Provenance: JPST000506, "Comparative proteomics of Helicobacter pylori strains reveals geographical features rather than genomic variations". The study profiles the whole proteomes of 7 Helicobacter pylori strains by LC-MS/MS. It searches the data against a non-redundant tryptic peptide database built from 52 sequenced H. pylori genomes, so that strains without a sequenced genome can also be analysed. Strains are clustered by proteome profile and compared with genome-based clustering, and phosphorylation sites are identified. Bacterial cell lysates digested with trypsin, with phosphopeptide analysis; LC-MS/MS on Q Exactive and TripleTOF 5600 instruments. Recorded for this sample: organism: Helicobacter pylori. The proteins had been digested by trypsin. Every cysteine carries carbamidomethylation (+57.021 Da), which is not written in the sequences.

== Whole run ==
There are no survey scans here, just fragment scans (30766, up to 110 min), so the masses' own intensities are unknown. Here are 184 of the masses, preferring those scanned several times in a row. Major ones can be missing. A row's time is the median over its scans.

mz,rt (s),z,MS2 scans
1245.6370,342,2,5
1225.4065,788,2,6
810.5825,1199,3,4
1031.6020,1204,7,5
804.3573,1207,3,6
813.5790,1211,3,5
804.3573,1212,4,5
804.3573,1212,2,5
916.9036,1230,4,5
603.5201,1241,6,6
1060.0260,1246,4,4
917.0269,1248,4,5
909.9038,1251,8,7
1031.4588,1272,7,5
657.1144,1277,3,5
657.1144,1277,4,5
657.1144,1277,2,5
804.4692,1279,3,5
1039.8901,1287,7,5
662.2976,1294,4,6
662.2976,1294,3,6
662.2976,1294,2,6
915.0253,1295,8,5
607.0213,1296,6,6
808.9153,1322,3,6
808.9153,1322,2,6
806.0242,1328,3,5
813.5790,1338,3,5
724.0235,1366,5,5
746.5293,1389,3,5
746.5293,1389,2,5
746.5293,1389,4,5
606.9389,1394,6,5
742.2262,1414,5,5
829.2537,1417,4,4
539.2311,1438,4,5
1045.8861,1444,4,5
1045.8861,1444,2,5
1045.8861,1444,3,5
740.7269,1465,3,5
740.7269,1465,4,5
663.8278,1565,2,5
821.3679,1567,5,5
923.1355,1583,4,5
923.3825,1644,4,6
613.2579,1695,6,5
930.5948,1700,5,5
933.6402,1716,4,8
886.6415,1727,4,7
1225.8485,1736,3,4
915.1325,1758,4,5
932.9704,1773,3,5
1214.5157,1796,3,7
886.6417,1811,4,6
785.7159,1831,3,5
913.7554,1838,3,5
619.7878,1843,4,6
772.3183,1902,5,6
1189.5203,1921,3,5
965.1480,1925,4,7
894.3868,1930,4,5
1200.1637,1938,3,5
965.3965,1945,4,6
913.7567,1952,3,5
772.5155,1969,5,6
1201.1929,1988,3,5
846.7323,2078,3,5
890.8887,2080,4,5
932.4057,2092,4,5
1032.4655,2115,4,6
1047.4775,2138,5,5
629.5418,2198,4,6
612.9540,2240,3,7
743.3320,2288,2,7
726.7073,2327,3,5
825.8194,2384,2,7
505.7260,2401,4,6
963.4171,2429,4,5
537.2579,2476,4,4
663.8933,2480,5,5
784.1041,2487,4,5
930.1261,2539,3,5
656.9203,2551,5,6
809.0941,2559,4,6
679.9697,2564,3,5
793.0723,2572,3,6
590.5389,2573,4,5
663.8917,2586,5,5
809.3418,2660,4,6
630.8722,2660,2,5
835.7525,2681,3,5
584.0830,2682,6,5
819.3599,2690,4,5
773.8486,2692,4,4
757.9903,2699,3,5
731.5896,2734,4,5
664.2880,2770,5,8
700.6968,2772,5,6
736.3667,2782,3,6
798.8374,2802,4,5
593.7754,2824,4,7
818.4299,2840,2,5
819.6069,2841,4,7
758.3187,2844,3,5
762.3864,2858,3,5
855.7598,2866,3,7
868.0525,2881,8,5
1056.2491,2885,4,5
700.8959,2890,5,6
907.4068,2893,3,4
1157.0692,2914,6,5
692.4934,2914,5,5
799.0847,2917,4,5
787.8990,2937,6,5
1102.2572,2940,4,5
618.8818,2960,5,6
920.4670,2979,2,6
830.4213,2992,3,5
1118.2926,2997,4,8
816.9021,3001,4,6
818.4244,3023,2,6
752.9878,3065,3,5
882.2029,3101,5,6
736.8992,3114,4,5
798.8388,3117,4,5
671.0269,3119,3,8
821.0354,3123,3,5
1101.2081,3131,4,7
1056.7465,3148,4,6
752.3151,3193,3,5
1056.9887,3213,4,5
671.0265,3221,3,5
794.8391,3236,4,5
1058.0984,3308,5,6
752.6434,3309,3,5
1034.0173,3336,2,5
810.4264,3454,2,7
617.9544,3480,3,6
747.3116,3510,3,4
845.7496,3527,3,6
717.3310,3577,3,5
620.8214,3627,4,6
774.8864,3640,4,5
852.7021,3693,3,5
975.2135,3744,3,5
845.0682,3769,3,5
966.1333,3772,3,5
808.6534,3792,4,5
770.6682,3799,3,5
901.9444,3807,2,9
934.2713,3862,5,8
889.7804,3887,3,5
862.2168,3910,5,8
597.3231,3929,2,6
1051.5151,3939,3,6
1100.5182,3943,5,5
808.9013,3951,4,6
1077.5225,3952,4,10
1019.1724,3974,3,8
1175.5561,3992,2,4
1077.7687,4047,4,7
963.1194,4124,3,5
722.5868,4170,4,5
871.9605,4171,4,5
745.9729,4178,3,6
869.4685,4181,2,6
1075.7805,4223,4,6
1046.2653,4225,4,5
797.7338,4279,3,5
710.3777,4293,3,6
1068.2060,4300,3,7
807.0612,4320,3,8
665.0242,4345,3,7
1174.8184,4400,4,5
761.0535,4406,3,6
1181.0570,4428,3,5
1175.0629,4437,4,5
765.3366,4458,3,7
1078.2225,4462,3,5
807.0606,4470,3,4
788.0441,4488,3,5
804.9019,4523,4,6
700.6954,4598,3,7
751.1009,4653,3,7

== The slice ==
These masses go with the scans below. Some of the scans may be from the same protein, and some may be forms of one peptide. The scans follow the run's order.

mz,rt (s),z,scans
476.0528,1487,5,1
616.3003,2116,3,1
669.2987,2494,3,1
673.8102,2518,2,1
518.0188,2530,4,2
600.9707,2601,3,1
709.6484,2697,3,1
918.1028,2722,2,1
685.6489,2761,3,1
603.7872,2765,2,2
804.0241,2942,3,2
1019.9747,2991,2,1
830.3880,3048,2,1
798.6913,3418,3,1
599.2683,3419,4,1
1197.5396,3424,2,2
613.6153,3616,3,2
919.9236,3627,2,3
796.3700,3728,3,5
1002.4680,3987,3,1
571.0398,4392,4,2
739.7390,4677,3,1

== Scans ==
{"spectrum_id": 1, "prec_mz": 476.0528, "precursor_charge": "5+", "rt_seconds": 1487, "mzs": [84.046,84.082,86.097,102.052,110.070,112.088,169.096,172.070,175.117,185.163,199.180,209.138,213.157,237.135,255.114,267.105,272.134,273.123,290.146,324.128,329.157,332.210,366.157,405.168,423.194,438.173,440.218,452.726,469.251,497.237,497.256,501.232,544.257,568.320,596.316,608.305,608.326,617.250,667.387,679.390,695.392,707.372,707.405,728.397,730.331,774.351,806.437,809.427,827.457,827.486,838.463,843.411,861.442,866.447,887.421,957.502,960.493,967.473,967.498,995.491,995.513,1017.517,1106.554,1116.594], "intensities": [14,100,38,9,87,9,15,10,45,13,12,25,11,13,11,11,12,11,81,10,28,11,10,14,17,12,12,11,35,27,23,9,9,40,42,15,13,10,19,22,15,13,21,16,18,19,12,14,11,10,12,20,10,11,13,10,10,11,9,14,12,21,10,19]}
Assignments:
| m/z | ion |
|---|---|
| 84.046 | immonium E-18 |
| 84.082 | immonium K-17 |
| 86.097 | immonium L/I |
| 102.052 | immonium E |
| 110.070 | immonium H |
| 112.088 | immonium R-17 |
| 169.096 | b2-17 |
| 172.070 | int. NG |
| 175.117 | y1 |
| 185.163 | int. VI-28 |
| 209.138 | int. HV-28 |
| 213.157 | int. VI |
| 237.135 | int. HV |
| 267.105 | int. EH |
| 272.134 | y2-18 |
| 273.123 | y2-17 |
| 290.146 | y2 |
| 324.128 | int. GEH |
| 329.157 | int. GDR |
| 405.168 | y3 |
| 423.194 | int. GEHV |
| 438.173 | int. NGEH |
| 440.218 | b4-17 |
| 452.726 | y7^2+ |
| 469.251 | b9^2+ |
| 544.257 | y4-17 |
| 608.305 | b6-17 |
| 608.326 | y16^3+ |
| 707.372 | b7-17 |
| 728.397 | b14-17^2+ |
| 774.351 | y6-17 |
| 806.437 | b8-17 |
| 887.421 | y7-17 |
| 960.493 | y17^2+ |
| 1017.517 | y8 |
| 1106.554 | b11-17 |
| 1116.594 | y9 |
Best candidate: KGDRPAVVNGEHVIITERDDR - 90%
Protein: a variant or close relative of Fumarate reductase flavoprotein subunit (frdA, O06913)

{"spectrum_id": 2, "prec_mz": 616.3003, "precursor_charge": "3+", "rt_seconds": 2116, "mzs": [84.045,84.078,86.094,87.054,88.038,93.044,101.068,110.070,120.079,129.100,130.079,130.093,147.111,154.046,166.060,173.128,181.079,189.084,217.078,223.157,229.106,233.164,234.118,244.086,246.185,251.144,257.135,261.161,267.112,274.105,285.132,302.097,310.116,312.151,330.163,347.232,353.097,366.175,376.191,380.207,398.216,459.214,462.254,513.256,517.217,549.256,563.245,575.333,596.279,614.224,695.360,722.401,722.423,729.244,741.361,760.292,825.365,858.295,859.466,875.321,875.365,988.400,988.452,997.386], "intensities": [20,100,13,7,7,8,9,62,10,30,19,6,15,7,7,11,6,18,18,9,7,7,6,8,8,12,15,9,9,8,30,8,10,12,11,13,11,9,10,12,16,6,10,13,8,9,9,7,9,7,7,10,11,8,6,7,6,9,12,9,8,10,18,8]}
Assignments:
| m/z | ion |
|---|---|
| 84.045 | immonium E-18 |
| 84.078 | immonium K-17 |
| 86.094 | immonium L/I |
| 87.054 | immonium N |
| 88.038 | immonium D |
| 110.070 | immonium H |
| 120.079 | immonium F |
| 129.100 | y1-18 |
| 147.111 | y1 |
| 246.185 | y2 |
| 274.105 | int. SEG |
| 302.097 | int. EGD |
| 312.151 | int. LDT-18 |
| 330.163 | int. LDT |
| 347.232 | y3 |
| 366.175 | int. DLH |
| 398.216 | int. LHF |
| 462.254 | y4 |
| 517.217 | b5 |
| 563.245 | b10^2+ |
| 575.333 | y5 |
| 614.224 | b6-17 |
| 722.401 | y6 |
| 760.292 | b7 |
| 858.295 | b8-17 |
| 859.466 | y7 |
| 875.321 | b8 |
| 988.400 | b9 |
Best candidate: KSEGDNEDLHFLDTVK - 99%
Protein: Fumarate reductase flavoprotein subunit (frdA, O06913)

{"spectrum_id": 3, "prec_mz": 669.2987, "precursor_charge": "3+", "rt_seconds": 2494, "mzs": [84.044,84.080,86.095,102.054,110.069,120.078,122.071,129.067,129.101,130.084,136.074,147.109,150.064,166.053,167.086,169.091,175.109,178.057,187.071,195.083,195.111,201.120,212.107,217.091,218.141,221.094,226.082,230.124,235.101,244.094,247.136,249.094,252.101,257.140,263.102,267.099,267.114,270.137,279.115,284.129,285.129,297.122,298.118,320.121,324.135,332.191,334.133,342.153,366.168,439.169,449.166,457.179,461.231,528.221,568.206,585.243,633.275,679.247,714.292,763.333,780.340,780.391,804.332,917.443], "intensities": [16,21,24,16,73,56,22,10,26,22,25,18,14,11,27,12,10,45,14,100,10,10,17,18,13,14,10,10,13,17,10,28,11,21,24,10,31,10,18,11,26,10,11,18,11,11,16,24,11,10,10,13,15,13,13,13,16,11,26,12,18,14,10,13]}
Assignments:
| m/z | ion |
|---|---|
| 84.044 | immonium E-18 |
| 84.080 | immonium K-17 |
| 102.054 | immonium E |
| 110.069 | immonium H |
| 120.078 | immonium F |
| 129.067 | int. AG |
| 129.101 | y1-18 |
| 130.084 | y1-17 |
| 147.109 | y1 |
| 167.086 | a2 |
| 187.071 | int. DA |
| 195.083 | b2 |
| 201.120 | y2-17 |
| 218.141 | y2 |
| 226.082 | int. EN-18 |
| 235.101 | int. FD-28 |
| 244.094 | int. EN |
| 257.140 | int. HF-28 |
| 263.102 | int. FD |
| 284.129 | b6-18^2+ |
| 285.129 | int. HF |
| 320.121 | int. FGD |
| 324.135 | b3-18 |
| 332.191 | y3 |
| 334.133 | int. FDA |
| 342.153 | b3 |
| 366.168 | int. VEH |
| 439.169 | b4-18 |
| 449.166 | int. FGDE |
| 457.179 | b4 |
| 461.231 | y4 |
| 528.221 | b5 |
| 585.243 | b6 |
| 633.275 | y6 |
| 714.292 | b7 |
| 763.333 | y7-17 |
| 780.340 | y7 |
| 917.443 | y8 |
Best candidate: GHFDAGEFVEHFGDENAK - 99%
Protein: Ni/Fe hydrogenase (BIZ48_03020, A0A1Q9J9Y9)

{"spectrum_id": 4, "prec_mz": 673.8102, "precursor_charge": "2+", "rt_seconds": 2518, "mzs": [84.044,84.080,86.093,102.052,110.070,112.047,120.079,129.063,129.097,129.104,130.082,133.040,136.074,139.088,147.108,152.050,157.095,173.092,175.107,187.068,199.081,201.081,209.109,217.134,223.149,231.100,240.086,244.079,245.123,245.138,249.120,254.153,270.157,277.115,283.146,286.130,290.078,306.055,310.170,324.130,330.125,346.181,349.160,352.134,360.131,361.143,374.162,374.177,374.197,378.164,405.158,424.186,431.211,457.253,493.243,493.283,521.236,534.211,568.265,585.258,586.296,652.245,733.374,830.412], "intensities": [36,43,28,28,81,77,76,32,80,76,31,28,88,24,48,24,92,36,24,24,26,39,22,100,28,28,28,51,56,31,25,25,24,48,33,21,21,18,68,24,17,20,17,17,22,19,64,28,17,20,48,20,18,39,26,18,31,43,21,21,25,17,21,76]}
Assignments:
| m/z | ion |
|---|---|
| 84.044 | immonium E-18 |
| 84.080 | immonium K-17 |
| 120.079 | immonium F |
| 129.104 | a2 |
| 130.082 | y1-17 |
| 133.040 | immonium C(cam) |
| 136.074 | immonium Y |
| 139.088 | b2-18 |
| 147.108 | y1 |
| 157.095 | b2 |
| 310.170 | y2 |
| 374.177 | int. PFE |
| 405.158 | int. CPF |
| 424.186 | int. FEF |
| 457.253 | y3 |
| 521.236 | int. PFEF |
| 534.211 | int. ECPF |
| 568.265 | y4-18 |
| 586.296 | y4 |
| 733.374 | y5 |
| 830.412 | y6 |
Best candidate: GVAECPFEFYK - 99%
Protein: Aliphatic amidase (amiE, O25067)

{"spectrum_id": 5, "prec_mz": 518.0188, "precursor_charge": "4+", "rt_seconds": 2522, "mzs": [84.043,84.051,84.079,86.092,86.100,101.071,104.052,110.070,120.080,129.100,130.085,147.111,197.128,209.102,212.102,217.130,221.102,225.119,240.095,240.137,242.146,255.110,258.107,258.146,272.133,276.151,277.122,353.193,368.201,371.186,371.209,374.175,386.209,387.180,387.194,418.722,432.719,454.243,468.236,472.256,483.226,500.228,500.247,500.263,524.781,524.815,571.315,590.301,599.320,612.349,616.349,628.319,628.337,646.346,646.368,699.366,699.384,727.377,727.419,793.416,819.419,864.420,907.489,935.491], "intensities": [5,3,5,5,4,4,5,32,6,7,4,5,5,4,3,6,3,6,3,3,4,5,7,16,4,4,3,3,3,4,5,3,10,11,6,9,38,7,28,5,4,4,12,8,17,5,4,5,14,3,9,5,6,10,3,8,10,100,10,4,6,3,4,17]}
Assignments:
| m/z | ion |
|---|---|
| 84.043 | immonium E-18 |
| 84.079 | immonium K-17 |
| 101.071 | immonium Q |
| 104.052 | immonium M |
| 110.070 | immonium H |
| 120.080 | immonium F |
| 129.100 | y1-18 |
| 130.085 | y1-17 |
| 147.111 | y1 |
| 209.102 | int. HA |
| 240.095 | int. QE-18 |
| 242.146 | int. LQ |
| 255.110 | b2-17 |
| 258.107 | int. QE |
| 258.146 | y2-18 |
| 272.133 | b2 |
| 276.151 | y2 |
| 277.122 | int. FE |
| 353.193 | b3-18 |
| 371.209 | b3 |
| 374.175 | int. PFE |
| 386.209 | y3-18 |
| 387.194 | y3-17 |
| 432.719 | b7^2+ |
| 468.236 | b8^2+ |
| 472.256 | a4 |
| 483.226 | b4-17 |
| 500.247 | b4 |
| 500.263 | y4-17 |
| 524.781 | b9^2+ |
| 571.315 | a5 |
| 590.301 | b10^2+ |
| 599.320 | b5 |
| 628.337 | y5-18 |
| 646.346 | y5 |
| 699.384 | a6 |
| 727.377 | b6 |
| 793.416 | y6 |
| 864.420 | b7 |
| 907.489 | a8 |
| 935.491 | b8 |
Best candidate: DRVEVQHALMPFELQEK - 99%
Protein: a variant or close relative of Fumarate reductase flavoprotein subunit (frdA, O06913)

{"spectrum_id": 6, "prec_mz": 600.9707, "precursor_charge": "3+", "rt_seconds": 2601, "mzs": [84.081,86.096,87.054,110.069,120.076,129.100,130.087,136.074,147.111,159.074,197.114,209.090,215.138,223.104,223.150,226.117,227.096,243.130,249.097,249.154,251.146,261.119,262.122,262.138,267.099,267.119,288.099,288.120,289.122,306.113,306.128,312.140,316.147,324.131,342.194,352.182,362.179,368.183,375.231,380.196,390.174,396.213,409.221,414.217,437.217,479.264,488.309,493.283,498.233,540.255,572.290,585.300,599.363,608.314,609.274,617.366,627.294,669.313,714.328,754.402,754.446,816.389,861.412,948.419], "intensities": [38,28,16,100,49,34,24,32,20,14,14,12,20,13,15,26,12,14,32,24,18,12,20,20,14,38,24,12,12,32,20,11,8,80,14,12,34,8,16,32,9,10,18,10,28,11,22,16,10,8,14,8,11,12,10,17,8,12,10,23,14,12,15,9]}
Assignments:
| m/z | ion |
|---|---|
| 84.081 | immonium K-17 |
| 86.096 | immonium L/I |
| 87.054 | immonium N |
| 110.069 | immonium H |
| 129.100 | y1-18 |
| 130.087 | y1-17 |
| 136.074 | immonium Y |
| 147.111 | y1 |
| 159.074 | a2 |
| 262.138 | y2 |
| 306.113 | b3-18 |
| 324.131 | b3 |
| 362.179 | int. EHL-18 |
| 375.231 | y3 |
| 380.196 | int. EHL |
| 409.221 | a4 |
| 414.217 | int. HLY |
| 437.217 | b4 |
| 479.264 | int. VHEL |
| 488.309 | y4 |
| 493.283 | int. HELL |
| 599.363 | y5-18 |
| 617.366 | y5 |
| 669.313 | b6-18 |
| 754.402 | y6 |
| 816.389 | b7-18 |
| 948.419 | b8 |
Best candidate: GEHLYSFNVHELLDK - 99%
Protein: a variant or close relative of Fumarate reductase flavoprotein subunit (frdA, O06913)

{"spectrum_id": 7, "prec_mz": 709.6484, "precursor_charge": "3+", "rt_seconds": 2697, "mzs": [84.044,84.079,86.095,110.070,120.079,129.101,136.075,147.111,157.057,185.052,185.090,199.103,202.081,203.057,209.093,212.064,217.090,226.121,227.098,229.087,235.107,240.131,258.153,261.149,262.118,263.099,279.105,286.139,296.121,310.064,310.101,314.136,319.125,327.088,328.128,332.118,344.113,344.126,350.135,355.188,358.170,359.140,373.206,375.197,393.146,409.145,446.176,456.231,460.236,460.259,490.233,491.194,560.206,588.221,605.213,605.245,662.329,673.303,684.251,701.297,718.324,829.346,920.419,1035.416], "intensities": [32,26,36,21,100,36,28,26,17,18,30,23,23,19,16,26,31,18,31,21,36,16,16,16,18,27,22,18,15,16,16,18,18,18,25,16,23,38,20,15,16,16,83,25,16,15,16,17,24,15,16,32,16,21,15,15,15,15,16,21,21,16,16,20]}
Assignments:
| m/z | ion |
|---|---|
| 84.044 | immonium E-18 |
| 84.079 | immonium K-17 |
| 86.095 | immonium L/I |
| 120.079 | immonium F |
| 129.101 | y1-18 |
| 147.111 | y1 |
| 212.064 | b2-17 |
| 229.087 | b2 |
| 258.153 | y2-18 |
| 286.139 | y5-18^2+ |
| 296.121 | int. ESP-18 |
| 314.136 | int. ESP |
| 327.088 | b3-17 |
| 344.126 | b3 |
| 350.135 | int. FDS |
| 355.188 | y3-18 |
| 373.206 | y3 |
| 460.236 | y4 |
| 490.233 | int. DFNI |
| 491.194 | b4 |
| 588.221 | b5-17 |
| 605.245 | b5 |
| 701.297 | b6-17 |
| 718.324 | b6 |
| 829.346 | b7-17 |
| 920.419 | y8 |
| 1035.416 | y9 |
Best candidate: NNDFNIQVFDSDEESPEK - 99%
Protein: IS701 family transposase (BB451_07505, A0AB73QNB7)

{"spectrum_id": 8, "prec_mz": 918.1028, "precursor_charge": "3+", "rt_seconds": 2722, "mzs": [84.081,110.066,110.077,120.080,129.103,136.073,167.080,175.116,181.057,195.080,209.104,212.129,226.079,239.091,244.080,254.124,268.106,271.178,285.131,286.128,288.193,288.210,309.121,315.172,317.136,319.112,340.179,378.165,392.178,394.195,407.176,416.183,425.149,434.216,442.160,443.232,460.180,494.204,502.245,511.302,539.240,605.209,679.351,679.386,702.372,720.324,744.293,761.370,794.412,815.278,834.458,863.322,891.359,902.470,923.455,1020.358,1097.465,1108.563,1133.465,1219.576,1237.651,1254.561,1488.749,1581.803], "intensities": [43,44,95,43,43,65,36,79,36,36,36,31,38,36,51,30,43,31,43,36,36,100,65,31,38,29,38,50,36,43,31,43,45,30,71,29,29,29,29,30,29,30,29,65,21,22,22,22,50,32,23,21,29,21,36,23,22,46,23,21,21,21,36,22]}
Assignments:
| m/z | ion |
|---|---|
| 84.081 | immonium K-17 |
| 120.080 | immonium F |
| 136.073 | immonium Y |
| 175.116 | y1 |
| 271.178 | y2-17 |
| 288.210 | y2 |
| 315.172 | int. EGK |
| 317.136 | a3 |
| 416.183 | int. MHF |
| 442.160 | b4-18 |
| 460.180 | b4 |
| 494.204 | int. SQDY |
| 605.209 | b5-18 |
| 679.386 | y5 |
| 794.412 | y6 |
| 891.359 | b7 |
| 923.455 | y7 |
| 1020.358 | b8-18 |
| 1108.563 | y9 |
| 1133.465 | b9-18 |
| 1219.576 | y10-18 |
| 1237.651 | y10 |
| 1488.749 | y12 |
Best candidate: ESQDYMHFLLHNEGKEDVYEIR - 90%
Protein: Fumarate reductase flavoprotein subunit (frdA, O06913)

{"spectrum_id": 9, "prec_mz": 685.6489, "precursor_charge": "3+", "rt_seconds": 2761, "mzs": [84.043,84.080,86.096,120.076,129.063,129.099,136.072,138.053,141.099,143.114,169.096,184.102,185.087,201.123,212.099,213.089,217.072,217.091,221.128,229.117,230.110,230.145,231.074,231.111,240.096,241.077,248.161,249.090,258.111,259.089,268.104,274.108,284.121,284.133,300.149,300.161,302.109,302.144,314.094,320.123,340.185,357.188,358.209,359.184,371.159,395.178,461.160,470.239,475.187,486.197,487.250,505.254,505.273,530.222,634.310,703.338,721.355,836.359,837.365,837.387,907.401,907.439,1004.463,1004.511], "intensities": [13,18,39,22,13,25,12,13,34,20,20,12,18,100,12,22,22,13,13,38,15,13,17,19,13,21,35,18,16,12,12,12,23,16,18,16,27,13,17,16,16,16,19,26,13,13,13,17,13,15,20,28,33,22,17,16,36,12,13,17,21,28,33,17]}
Assignments:
| m/z | ion |
|---|---|
| 84.043 | immonium E-18 |
| 84.080 | immonium K-17 |
| 86.096 | immonium L/I |
| 201.123 | a2 |
| 229.117 | b2 |
| 230.145 | y2-18 |
| 248.161 | y2 |
| 274.108 | int. ADS |
| 284.121 | int. DPA |
| 300.161 | b3 |
| 320.123 | int. AM[+15.9949]T |
| 358.209 | y3-18 |
| 359.184 | y3-17 |
| 371.159 | int. PADS |
| 461.160 | int. DSEE |
| 487.250 | y4-18 |
| 505.254 | y4 |
| 530.222 | b5-18 |
| 634.310 | y5 |
| 703.338 | y6-18 |
| 721.355 | y6 |
| 836.359 | y7 |
| 907.401 | y8 |
| 1004.463 | y9 |
Best candidate: DIAM[+15.9949]TFAGIDPADSEEQTK - 99%
Protein: a variant or close relative of Fumarate reductase flavoprotein subunit (frdA, O06913)

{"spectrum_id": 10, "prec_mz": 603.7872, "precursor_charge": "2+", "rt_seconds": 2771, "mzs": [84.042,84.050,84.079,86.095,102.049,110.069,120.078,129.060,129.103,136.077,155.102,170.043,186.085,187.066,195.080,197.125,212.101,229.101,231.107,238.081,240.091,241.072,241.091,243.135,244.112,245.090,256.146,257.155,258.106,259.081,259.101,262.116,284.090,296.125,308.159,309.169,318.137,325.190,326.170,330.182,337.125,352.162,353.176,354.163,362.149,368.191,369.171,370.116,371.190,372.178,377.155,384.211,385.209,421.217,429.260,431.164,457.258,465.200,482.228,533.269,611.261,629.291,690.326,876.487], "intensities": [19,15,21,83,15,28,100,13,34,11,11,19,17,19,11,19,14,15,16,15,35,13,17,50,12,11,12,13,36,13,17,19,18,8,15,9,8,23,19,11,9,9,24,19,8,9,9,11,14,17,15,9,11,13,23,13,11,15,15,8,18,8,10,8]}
Assignments:
| m/z | ion |
|---|---|
| 84.042 | immonium E-18 |
| 86.095 | immonium L/I |
| 120.078 | immonium F |
| 186.085 | y2-18 |
| 187.066 | y2-17 |
| 240.091 | b2-18 |
| 258.106 | b2 |
| 318.137 | y3 |
| 353.176 | b3-18 |
| 354.163 | b3-17 |
| 371.190 | b3 |
| 372.178 | int. IEE |
| 465.200 | y4 |
| 482.228 | b4-18 |
| 611.261 | b5-18 |
Best candidate: EQIEEIFNNA - 99%
Protein: 3',5'-cyclic-nucleotide phosphodiesterase (HP_1042, O25683)

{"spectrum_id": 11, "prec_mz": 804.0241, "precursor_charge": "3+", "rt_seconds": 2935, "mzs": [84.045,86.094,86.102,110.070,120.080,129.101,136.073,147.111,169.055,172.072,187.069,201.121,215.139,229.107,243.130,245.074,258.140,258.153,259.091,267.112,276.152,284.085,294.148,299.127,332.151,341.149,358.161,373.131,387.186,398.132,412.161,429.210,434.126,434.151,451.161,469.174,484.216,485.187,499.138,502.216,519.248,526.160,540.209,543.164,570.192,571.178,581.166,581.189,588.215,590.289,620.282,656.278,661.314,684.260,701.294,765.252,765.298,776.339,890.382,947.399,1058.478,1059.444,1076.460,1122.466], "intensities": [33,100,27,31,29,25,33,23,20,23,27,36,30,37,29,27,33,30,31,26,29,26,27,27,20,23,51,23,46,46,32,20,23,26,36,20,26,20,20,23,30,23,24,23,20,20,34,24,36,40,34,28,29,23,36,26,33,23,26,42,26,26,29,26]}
Assignments:
| m/z | ion |
|---|---|
| 84.045 | immonium E-18 |
| 86.094 | immonium L/I |
| 129.101 | y1-18 |
| 147.111 | y1 |
| 258.140 | y2-18 |
| 276.152 | y2 |
| 358.161 | int. LED |
| 373.131 | int. NEE |
| 387.186 | y3-18 |
| 434.126 | b4 |
| 502.216 | y4-17 |
| 519.248 | y4 |
| 581.166 | b5 |
| 588.215 | b6-64 |
| 590.289 | y5 |
| 661.314 | y6 |
| 701.294 | b7-64 |
| 765.298 | b7 |
| 776.339 | y7 |
| 890.382 | y8 |
| 947.399 | y9 |
| 1058.478 | y10-18 |
| 1059.444 | y10-17 |
| 1076.460 | y10 |
| 1122.466 | b10 |
Best candidate: M[+15.9949]DGNM[+15.9949]AILEDIVEGNDAANEEK - 99%
Protein: Neuraminyllactose-binding hemagglutinin (F7218_05985, A0A7K1P149)

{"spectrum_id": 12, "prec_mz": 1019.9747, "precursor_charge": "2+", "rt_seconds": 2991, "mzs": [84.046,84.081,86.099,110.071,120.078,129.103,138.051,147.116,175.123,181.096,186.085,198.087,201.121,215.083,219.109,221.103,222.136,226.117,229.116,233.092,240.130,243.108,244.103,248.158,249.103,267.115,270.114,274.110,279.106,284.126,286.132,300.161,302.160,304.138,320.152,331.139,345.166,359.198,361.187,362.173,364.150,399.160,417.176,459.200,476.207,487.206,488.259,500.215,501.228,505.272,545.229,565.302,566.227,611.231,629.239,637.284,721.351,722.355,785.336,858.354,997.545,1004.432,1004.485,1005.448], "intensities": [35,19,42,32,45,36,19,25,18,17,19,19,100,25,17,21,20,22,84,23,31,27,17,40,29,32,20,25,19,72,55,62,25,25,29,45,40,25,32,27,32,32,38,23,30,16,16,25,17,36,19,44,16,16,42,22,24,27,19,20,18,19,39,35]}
Relative to scan 9, this peptide measures about 15.99 Da lighter. Shared peaks include scan 9's b3, y6 and y9.
Assignments:
| m/z | ion |
|---|---|
| 84.046 | immonium E-18 |
| 84.081 | immonium K-17 |
| 86.099 | immonium L/I |
| 129.103 | y1-18 |
| 147.116 | y1 |
| 274.110 | int. ADS |
| 284.126 | int. DPA |
| 286.132 | int. AMT-18 |
| 300.161 | b3 |
| 304.138 | int. AMT |
| 359.198 | y3-17 |
| 399.160 | int. DPAD |
| 500.215 | int. PADSE |
| 505.272 | y4 |
| 721.351 | y6 |
| 1004.485 | y9 |
Best candidate: DIAMTFAGIDPADSEEQTK - 90%
Protein: a variant or close relative of Fumarate reductase flavoprotein subunit (frdA, O06913)

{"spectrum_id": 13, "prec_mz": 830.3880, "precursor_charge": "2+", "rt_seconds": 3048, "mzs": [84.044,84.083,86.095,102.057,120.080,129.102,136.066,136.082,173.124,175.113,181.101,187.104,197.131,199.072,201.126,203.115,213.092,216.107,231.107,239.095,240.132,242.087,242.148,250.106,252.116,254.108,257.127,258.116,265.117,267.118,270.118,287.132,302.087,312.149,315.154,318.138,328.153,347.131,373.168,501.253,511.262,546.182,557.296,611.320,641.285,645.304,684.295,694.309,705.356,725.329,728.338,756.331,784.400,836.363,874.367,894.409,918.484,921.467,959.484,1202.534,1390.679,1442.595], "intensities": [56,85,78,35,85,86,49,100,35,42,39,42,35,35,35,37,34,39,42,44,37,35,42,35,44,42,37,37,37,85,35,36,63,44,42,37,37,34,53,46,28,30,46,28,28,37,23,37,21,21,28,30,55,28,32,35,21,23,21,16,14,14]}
Assignments: none made
Best candidate: not identified

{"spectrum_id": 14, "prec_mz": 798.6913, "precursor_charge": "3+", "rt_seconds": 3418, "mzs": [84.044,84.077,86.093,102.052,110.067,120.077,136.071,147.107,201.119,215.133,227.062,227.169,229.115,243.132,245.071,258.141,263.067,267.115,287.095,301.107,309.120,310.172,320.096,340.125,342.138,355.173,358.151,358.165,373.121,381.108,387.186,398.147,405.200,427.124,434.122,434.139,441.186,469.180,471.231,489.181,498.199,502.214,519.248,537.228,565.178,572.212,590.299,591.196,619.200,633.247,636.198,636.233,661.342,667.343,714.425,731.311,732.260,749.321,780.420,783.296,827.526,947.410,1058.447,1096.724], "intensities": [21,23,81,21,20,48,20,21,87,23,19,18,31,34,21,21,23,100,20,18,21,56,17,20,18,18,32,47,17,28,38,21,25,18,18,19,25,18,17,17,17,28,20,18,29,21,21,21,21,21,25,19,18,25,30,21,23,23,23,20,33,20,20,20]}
Compared with scan 11, the neutral mass is about 16.00 Da lighter. The peaks in common include that scan's y1, y4, y5 and y9. Moved by the same mass: scan 11's b5 to 565.178.
Assignments:
| m/z | ion |
|---|---|
| 84.044 | immonium E-18 |
| 147.107 | y1 |
| 258.141 | y2-18 |
| 263.067 | b2 |
| 320.096 | b3 |
| 358.165 | int. LED |
| 387.186 | y3-18 |
| 405.200 | y3 |
| 434.139 | b4 |
| 502.214 | y4-17 |
| 519.248 | y4 |
| 565.178 | b5 |
| 572.212 | b6-64 |
| 590.299 | y5 |
| 619.200 | b6-17 |
| 636.198 | b6 |
| 661.342 | y6 |
| 731.311 | b7-18 |
| 732.260 | b7-17 |
| 749.321 | b7 |
| 947.410 | y9 |
| 1058.447 | y10-18 |
Best candidate: M[+15.9949]DGNMAILEDIVEGNDAANEEK - 95%
Protein: Neuraminyllactose-binding hemagglutinin (F7218_05985, A0A7K1P149)

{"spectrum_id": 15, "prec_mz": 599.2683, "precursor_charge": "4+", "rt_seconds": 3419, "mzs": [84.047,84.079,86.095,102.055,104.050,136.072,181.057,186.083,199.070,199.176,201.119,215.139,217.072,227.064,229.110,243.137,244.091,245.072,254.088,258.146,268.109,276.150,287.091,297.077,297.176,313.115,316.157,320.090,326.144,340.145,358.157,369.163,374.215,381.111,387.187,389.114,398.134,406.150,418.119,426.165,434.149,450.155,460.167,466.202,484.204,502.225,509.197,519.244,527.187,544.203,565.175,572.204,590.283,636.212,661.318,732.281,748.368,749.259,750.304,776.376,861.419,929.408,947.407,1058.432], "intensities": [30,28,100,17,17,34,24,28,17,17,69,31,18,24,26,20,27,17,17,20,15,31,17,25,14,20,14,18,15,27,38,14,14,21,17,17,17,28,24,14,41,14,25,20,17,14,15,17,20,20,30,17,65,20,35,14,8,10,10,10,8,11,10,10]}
The same neutral mass as scan 14, in a different charge state and at about the same time. The peaks in common include scan 14's b3, b5, b6, y4 and y9.
Assignments:
| m/z | ion |
|---|---|
| 84.047 | immonium E-18 |
| 84.079 | immonium K-17 |
| 86.095 | immonium L/I |
| 102.055 | immonium E |
| 199.070 | b2-64 |
| 258.146 | y2-18 |
| 276.150 | y2 |
| 320.090 | b3 |
| 340.145 | int. LED-18 |
| 358.157 | int. LED |
| 387.187 | y3-18 |
| 502.225 | y4-17 |
| 519.244 | y4 |
| 565.175 | b5 |
| 590.283 | y5 |
| 636.212 | b6 |
| 661.318 | y6 |
| 732.281 | b7-17 |
| 929.408 | y9-18 |
| 947.407 | y9 |
| 1058.432 | y10-18 |
Best candidate: M[+15.9949]DGNMAILEDIVEGNDAANEEK - 75% / MDGNM[+15.9949]AILEDIVEGNDAANEEK - 15%
Too few site-determining ions to place the modification firmly.
Protein: Neuraminyllactose-binding hemagglutinin (F7218_05985, A0A7K1P149)

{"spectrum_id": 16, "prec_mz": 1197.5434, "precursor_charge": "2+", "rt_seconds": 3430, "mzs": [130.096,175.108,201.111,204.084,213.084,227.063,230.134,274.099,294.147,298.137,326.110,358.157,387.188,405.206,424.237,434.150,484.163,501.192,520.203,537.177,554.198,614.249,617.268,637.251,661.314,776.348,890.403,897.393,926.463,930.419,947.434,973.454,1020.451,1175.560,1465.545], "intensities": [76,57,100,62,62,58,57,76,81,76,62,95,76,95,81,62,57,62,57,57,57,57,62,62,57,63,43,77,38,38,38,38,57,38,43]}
Assignments:
| m/z | ion |
|---|---|
| 387.188 | y3-18 |
| 405.206 | y3 |
| 434.150 | b4 |
| 501.192 | b5-64 |
| 661.314 | y6 |
| 776.348 | y7 |
| 890.403 | y8 |
| 930.419 | y9-17 |
| 947.434 | y9 |
| 973.454 | b9-18 |
| 1175.560 | y11 |
Best candidate: M[+15.9949]DGNMAILEDIVEGNDAANEEK - 50% / MDGNM[+15.9949]AILEDIVEGNDAANEEK - 35%
Too few site-determining ions to place the modification firmly.
Protein: Neuraminyllactose-binding hemagglutinin (F7218_05985, A0A7K1P149)

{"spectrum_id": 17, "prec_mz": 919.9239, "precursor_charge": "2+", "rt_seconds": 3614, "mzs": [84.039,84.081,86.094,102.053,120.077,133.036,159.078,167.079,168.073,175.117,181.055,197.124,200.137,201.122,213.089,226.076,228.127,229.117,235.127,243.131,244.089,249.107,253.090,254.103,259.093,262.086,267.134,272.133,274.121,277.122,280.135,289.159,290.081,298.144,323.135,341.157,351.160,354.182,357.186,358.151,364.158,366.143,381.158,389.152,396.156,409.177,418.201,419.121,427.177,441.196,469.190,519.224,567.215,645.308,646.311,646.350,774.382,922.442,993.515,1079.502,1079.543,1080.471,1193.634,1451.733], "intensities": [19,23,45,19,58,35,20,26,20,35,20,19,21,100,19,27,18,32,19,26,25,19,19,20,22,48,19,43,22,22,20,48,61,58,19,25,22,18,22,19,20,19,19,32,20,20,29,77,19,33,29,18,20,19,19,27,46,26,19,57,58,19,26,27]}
Assignments:
| m/z | ion |
|---|---|
| 86.094 | immonium L/I |
| 102.053 | immonium E |
| 120.077 | immonium F |
| 175.117 | y1 |
| 201.122 | a2 |
| 229.117 | b2 |
| 272.133 | y2-17 |
| 289.159 | y2 |
| 389.152 | b3 |
| 418.201 | y3 |
| 419.121 | int. CEE |
| 774.382 | y6 |
| 1079.502 | y9 |
Best candidate: DLCEEISAFENLENR - 99%
Protein: a variant or close relative of Adenylosuccinate synthetase (purA, P56137)

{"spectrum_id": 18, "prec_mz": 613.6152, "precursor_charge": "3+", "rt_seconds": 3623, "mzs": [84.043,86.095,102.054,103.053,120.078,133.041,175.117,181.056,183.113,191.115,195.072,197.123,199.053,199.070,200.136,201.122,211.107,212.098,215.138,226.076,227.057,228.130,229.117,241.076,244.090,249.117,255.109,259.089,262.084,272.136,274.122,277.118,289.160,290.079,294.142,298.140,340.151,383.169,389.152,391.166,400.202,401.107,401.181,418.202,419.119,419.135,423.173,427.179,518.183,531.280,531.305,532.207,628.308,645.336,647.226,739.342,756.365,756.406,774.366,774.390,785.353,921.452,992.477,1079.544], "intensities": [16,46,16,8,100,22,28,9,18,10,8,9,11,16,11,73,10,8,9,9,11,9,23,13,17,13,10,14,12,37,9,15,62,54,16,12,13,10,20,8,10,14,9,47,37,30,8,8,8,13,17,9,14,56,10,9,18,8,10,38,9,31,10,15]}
Same neutral mass as scan 17, at another charge and at about the same time. The peaks in common include scan 17's b2, b3, y1, y2, y3 and y6.
Assignments:
| m/z | ion |
|---|---|
| 84.043 | immonium E-18 |
| 86.095 | immonium L/I |
| 102.054 | immonium E |
| 120.078 | immonium F |
| 133.041 | immonium C(cam) |
| 175.117 | y1 |
| 200.136 | int. NL-28 |
| 201.122 | a2 |
| 211.107 | b2-18 |
| 228.130 | int. NL |
| 229.117 | b2 |
| 241.076 | int. EE-18 |
| 244.090 | int. EN |
| 259.089 | int. EE |
| 262.084 | int. CE-28 |
| 272.136 | y2-17 |
| 274.122 | int. LC |
| 277.118 | int. FE |
| 289.160 | y2 |
| 290.079 | int. CE |
| 389.152 | b3 |
| 400.202 | y3-18 |
| 401.107 | int. CEE-18 |
| 401.181 | y3-17 |
| 418.202 | y3 |
| 419.119 | int. CEE |
| 518.183 | b4 |
| 531.280 | y4 |
| 532.207 | int. LCEE |
| 628.308 | y5-17 |
| 645.336 | y5 |
| 647.226 | b5 |
| 756.365 | y6-18 |
| 774.366 | y6 |
| 921.452 | y7 |
| 992.477 | y8 |
Best candidate: DLCEEISAFENLENR - 99%
Protein: a variant or close relative of Adenylosuccinate synthetase (purA, P56137)

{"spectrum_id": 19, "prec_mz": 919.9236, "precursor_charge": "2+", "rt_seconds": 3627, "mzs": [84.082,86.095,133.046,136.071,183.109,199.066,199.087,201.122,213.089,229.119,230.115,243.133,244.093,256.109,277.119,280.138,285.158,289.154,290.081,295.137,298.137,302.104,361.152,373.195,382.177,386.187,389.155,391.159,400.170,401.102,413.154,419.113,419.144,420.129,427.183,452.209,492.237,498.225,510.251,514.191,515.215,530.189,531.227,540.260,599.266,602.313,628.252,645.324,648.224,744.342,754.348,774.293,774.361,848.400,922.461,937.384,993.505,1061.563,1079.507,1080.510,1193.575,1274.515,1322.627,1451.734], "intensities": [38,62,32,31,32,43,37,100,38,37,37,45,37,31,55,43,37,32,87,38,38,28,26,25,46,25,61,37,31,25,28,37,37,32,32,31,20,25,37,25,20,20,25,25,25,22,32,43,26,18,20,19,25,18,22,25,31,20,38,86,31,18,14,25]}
Same precursor as scan 17 and at about the same time. Recurring here: that scan's b2, b3, y2 and y9.
Assignments:
| m/z | ion |
|---|---|
| 86.095 | immonium L/I |
| 201.122 | a2 |
| 229.119 | b2 |
| 289.154 | y2 |
| 361.152 | a3 |
| 389.155 | b3 |
| 391.159 | int. FEN |
| 452.209 | y7-18^2+ |
| 540.260 | y9^2+ |
| 645.324 | y5 |
| 774.361 | y6 |
| 1079.507 | y9 |
Best candidate: DLCEEISAFENLENR - 90%
Protein: a variant or close relative of Adenylosuccinate synthetase (purA, P56137)

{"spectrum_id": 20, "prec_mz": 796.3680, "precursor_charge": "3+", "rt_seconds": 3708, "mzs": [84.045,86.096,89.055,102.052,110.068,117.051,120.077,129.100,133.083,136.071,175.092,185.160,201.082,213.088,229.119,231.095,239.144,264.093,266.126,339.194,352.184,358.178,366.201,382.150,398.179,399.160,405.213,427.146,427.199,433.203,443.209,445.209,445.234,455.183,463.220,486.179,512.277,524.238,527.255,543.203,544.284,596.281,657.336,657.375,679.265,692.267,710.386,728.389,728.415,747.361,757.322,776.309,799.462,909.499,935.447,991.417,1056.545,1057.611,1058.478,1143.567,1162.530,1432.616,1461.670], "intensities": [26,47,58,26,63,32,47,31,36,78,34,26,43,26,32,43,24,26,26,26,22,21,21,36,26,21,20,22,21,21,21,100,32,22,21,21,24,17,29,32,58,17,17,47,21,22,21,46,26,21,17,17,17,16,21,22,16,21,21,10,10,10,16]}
Assignments: none made
Best candidate: unknown

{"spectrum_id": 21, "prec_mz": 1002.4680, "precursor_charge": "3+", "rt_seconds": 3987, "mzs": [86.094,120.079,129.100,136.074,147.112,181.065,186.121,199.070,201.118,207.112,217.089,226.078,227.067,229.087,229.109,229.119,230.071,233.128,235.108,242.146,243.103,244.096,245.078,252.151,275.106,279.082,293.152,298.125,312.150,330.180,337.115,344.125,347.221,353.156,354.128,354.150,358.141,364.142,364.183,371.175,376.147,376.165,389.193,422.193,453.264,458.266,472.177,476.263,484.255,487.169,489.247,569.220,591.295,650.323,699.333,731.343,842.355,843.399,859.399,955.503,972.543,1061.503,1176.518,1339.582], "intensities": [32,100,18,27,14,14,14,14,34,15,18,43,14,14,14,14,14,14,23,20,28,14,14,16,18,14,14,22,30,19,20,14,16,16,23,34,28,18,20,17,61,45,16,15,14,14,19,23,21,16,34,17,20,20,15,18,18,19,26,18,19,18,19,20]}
Assignments:
| m/z | ion |
|---|---|
| 86.094 | immonium L/I |
| 120.079 | immonium F |
| 129.100 | y1-18 |
| 136.074 | immonium Y |
| 147.112 | y1 |
| 201.118 | a2 |
| 229.119 | b2 |
| 344.125 | int. DNN |
| 347.221 | y3 |
| 358.141 | int. NQD |
| 458.266 | y4-18 |
| 472.177 | int. NNQD |
| 476.263 | y4 |
| 484.255 | int. QNQI |
| 591.295 | y5 |
| 1061.503 | y9 |
| 1176.518 | y10 |
| 1339.582 | y11 |
Best candidate: DLMQQNQIFSFVSQYDNNNQDESLK - 90%
Protein: a variant or close relative of IS701 family transposase (BB451_07505, A0AB73QNB7)

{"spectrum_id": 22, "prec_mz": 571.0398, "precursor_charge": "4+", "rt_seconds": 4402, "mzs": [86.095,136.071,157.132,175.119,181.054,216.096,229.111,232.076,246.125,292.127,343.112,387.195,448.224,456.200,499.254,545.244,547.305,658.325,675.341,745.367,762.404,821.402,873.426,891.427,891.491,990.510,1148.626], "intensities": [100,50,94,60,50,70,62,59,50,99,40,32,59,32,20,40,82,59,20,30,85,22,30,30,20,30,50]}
Assignments:
| m/z | ion |
|---|---|
| 86.095 | immonium L/I |
| 157.132 | a2 |
| 175.119 | y1 |
| 216.096 | int. SQ |
| 232.076 | int. CA |
| 292.127 | int. YQ |
| 387.195 | int. SAVE |
| 448.224 | y3 |
| 456.200 | b4-18 |
| 545.244 | b5 |
| 547.305 | y4 |
| 658.325 | b6 |
| 675.341 | y5 |
| 745.367 | y6-17 |
| 762.404 | y6 |
| 821.402 | b7 |
| 873.426 | y7-18 |
| 891.427 | y7 |
| 990.510 | y8 |
Best candidate: AIECAIYQAISAVESQVCLR - 99%
Protein: Phosphate acyltransferase (plsX, O24993)

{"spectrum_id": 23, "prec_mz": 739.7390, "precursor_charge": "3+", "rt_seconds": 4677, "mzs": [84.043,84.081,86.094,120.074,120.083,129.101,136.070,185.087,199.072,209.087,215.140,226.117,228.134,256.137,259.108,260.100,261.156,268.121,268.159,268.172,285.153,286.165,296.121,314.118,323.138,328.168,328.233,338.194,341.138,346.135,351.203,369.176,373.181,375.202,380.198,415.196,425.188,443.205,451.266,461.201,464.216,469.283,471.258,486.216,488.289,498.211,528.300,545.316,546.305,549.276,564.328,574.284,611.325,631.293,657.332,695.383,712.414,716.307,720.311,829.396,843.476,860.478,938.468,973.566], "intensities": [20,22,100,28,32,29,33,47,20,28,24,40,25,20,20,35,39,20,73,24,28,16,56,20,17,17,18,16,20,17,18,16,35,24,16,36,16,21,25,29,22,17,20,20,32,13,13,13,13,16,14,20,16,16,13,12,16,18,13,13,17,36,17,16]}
Assignments:
| m/z | ion |
|---|---|
| 84.043 | immonium E-18 |
| 84.081 | immonium K-17 |
| 86.094 | immonium L/I |
| 120.083 | immonium F |
| 129.101 | y1-18 |
| 261.156 | y2 |
| 268.172 | b3-18 |
| 328.233 | int. TII |
| 375.202 | y3 |
| 461.201 | int. PSEF |
| 469.283 | int. QLLN |
| 471.258 | y4-17 |
| 488.289 | y4 |
| 712.414 | y6-17 |
| 860.478 | y7 |
| 973.566 | y8 |
Best candidate: ATIITPSEFLGNLMQLLNNK - 90%
Protein: Elongation factor 4 (lepA, O25122)

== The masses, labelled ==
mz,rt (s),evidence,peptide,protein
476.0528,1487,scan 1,KGDRPAVVNGEHVIITERDDR,a variant or close relative of frdA
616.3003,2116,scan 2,KSEGDNEDLHFLDTVK,frdA
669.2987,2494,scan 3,GHFDAGEFVEHFGDENAK,Ni/Fe hydrogenase (A0A1Q9J9Y9)
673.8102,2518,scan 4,GVAECPFEFYK,amiE
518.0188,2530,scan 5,DRVEVQHALMPFELQEK,a variant or close relative of frdA
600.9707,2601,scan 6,GEHLYSFNVHELLDK,a variant or close relative of frdA
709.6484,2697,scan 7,NNDFNIQVFDSDEESPEK,IS701 family transposase (A0AB73QNB7)
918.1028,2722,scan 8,ESQDYMHFLLHNEGKEDVYEIR,frdA
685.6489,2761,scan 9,DIAM[+15.9949]TFAGIDPADSEEQTK,a variant or close relative of frdA
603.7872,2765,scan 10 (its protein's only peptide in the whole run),EQIEEIFNNA,HP_1042 (rests on one peptide)
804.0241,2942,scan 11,M[+15.9949]DGNM[+15.9949]AILEDIVEGNDAANEEK,Neuraminyllactose-binding hemagglutinin (A0A7K1P149)
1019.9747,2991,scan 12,DIAMTFAGIDPADSEEQTK,a variant or close relative of frdA
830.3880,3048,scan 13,unknown,-
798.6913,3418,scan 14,M[+15.9949]DGNMAILEDIVEGNDAANEEK,Neuraminyllactose-binding hemagglutinin (A0A7K1P149)
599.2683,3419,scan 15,M[+15.9949]DGNMAILEDIVEGNDAANEEK (site uncertain),Neuraminyllactose-binding hemagglutinin (A0A7K1P149)
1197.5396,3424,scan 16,M[+15.9949]DGNMAILEDIVEGNDAANEEK (site uncertain),Neuraminyllactose-binding hemagglutinin (A0A7K1P149)
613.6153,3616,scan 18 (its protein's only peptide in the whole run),DLCEEISAFENLENR,a variant or close relative of purA (rests on one peptide)
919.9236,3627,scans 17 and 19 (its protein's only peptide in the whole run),DLCEEISAFENLENR,a variant or close relative of purA (rests on one peptide)
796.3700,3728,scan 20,unknown,-
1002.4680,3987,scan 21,DLMQQNQIFSFVSQYDNNNQDESLK,a variant or close relative of IS701 family transposase (A0AB73QNB7)
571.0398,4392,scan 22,AIECAIYQAISAVESQVCLR,plsX
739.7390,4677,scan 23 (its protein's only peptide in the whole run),ATIITPSEFLGNLMQLLNNK,lepA (rests on one peptide)

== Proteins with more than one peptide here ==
- Scans 1, 2, 5, 6, 8, 9 and 12: 6 peptides of Fumarate reductase flavoprotein subunit (frdA, O06913) or of its close relatives.
- Scans 7 and 21: 2 peptides of IS701 family transposase (BB451_07505, A0AB73QNB7) or of its close relatives.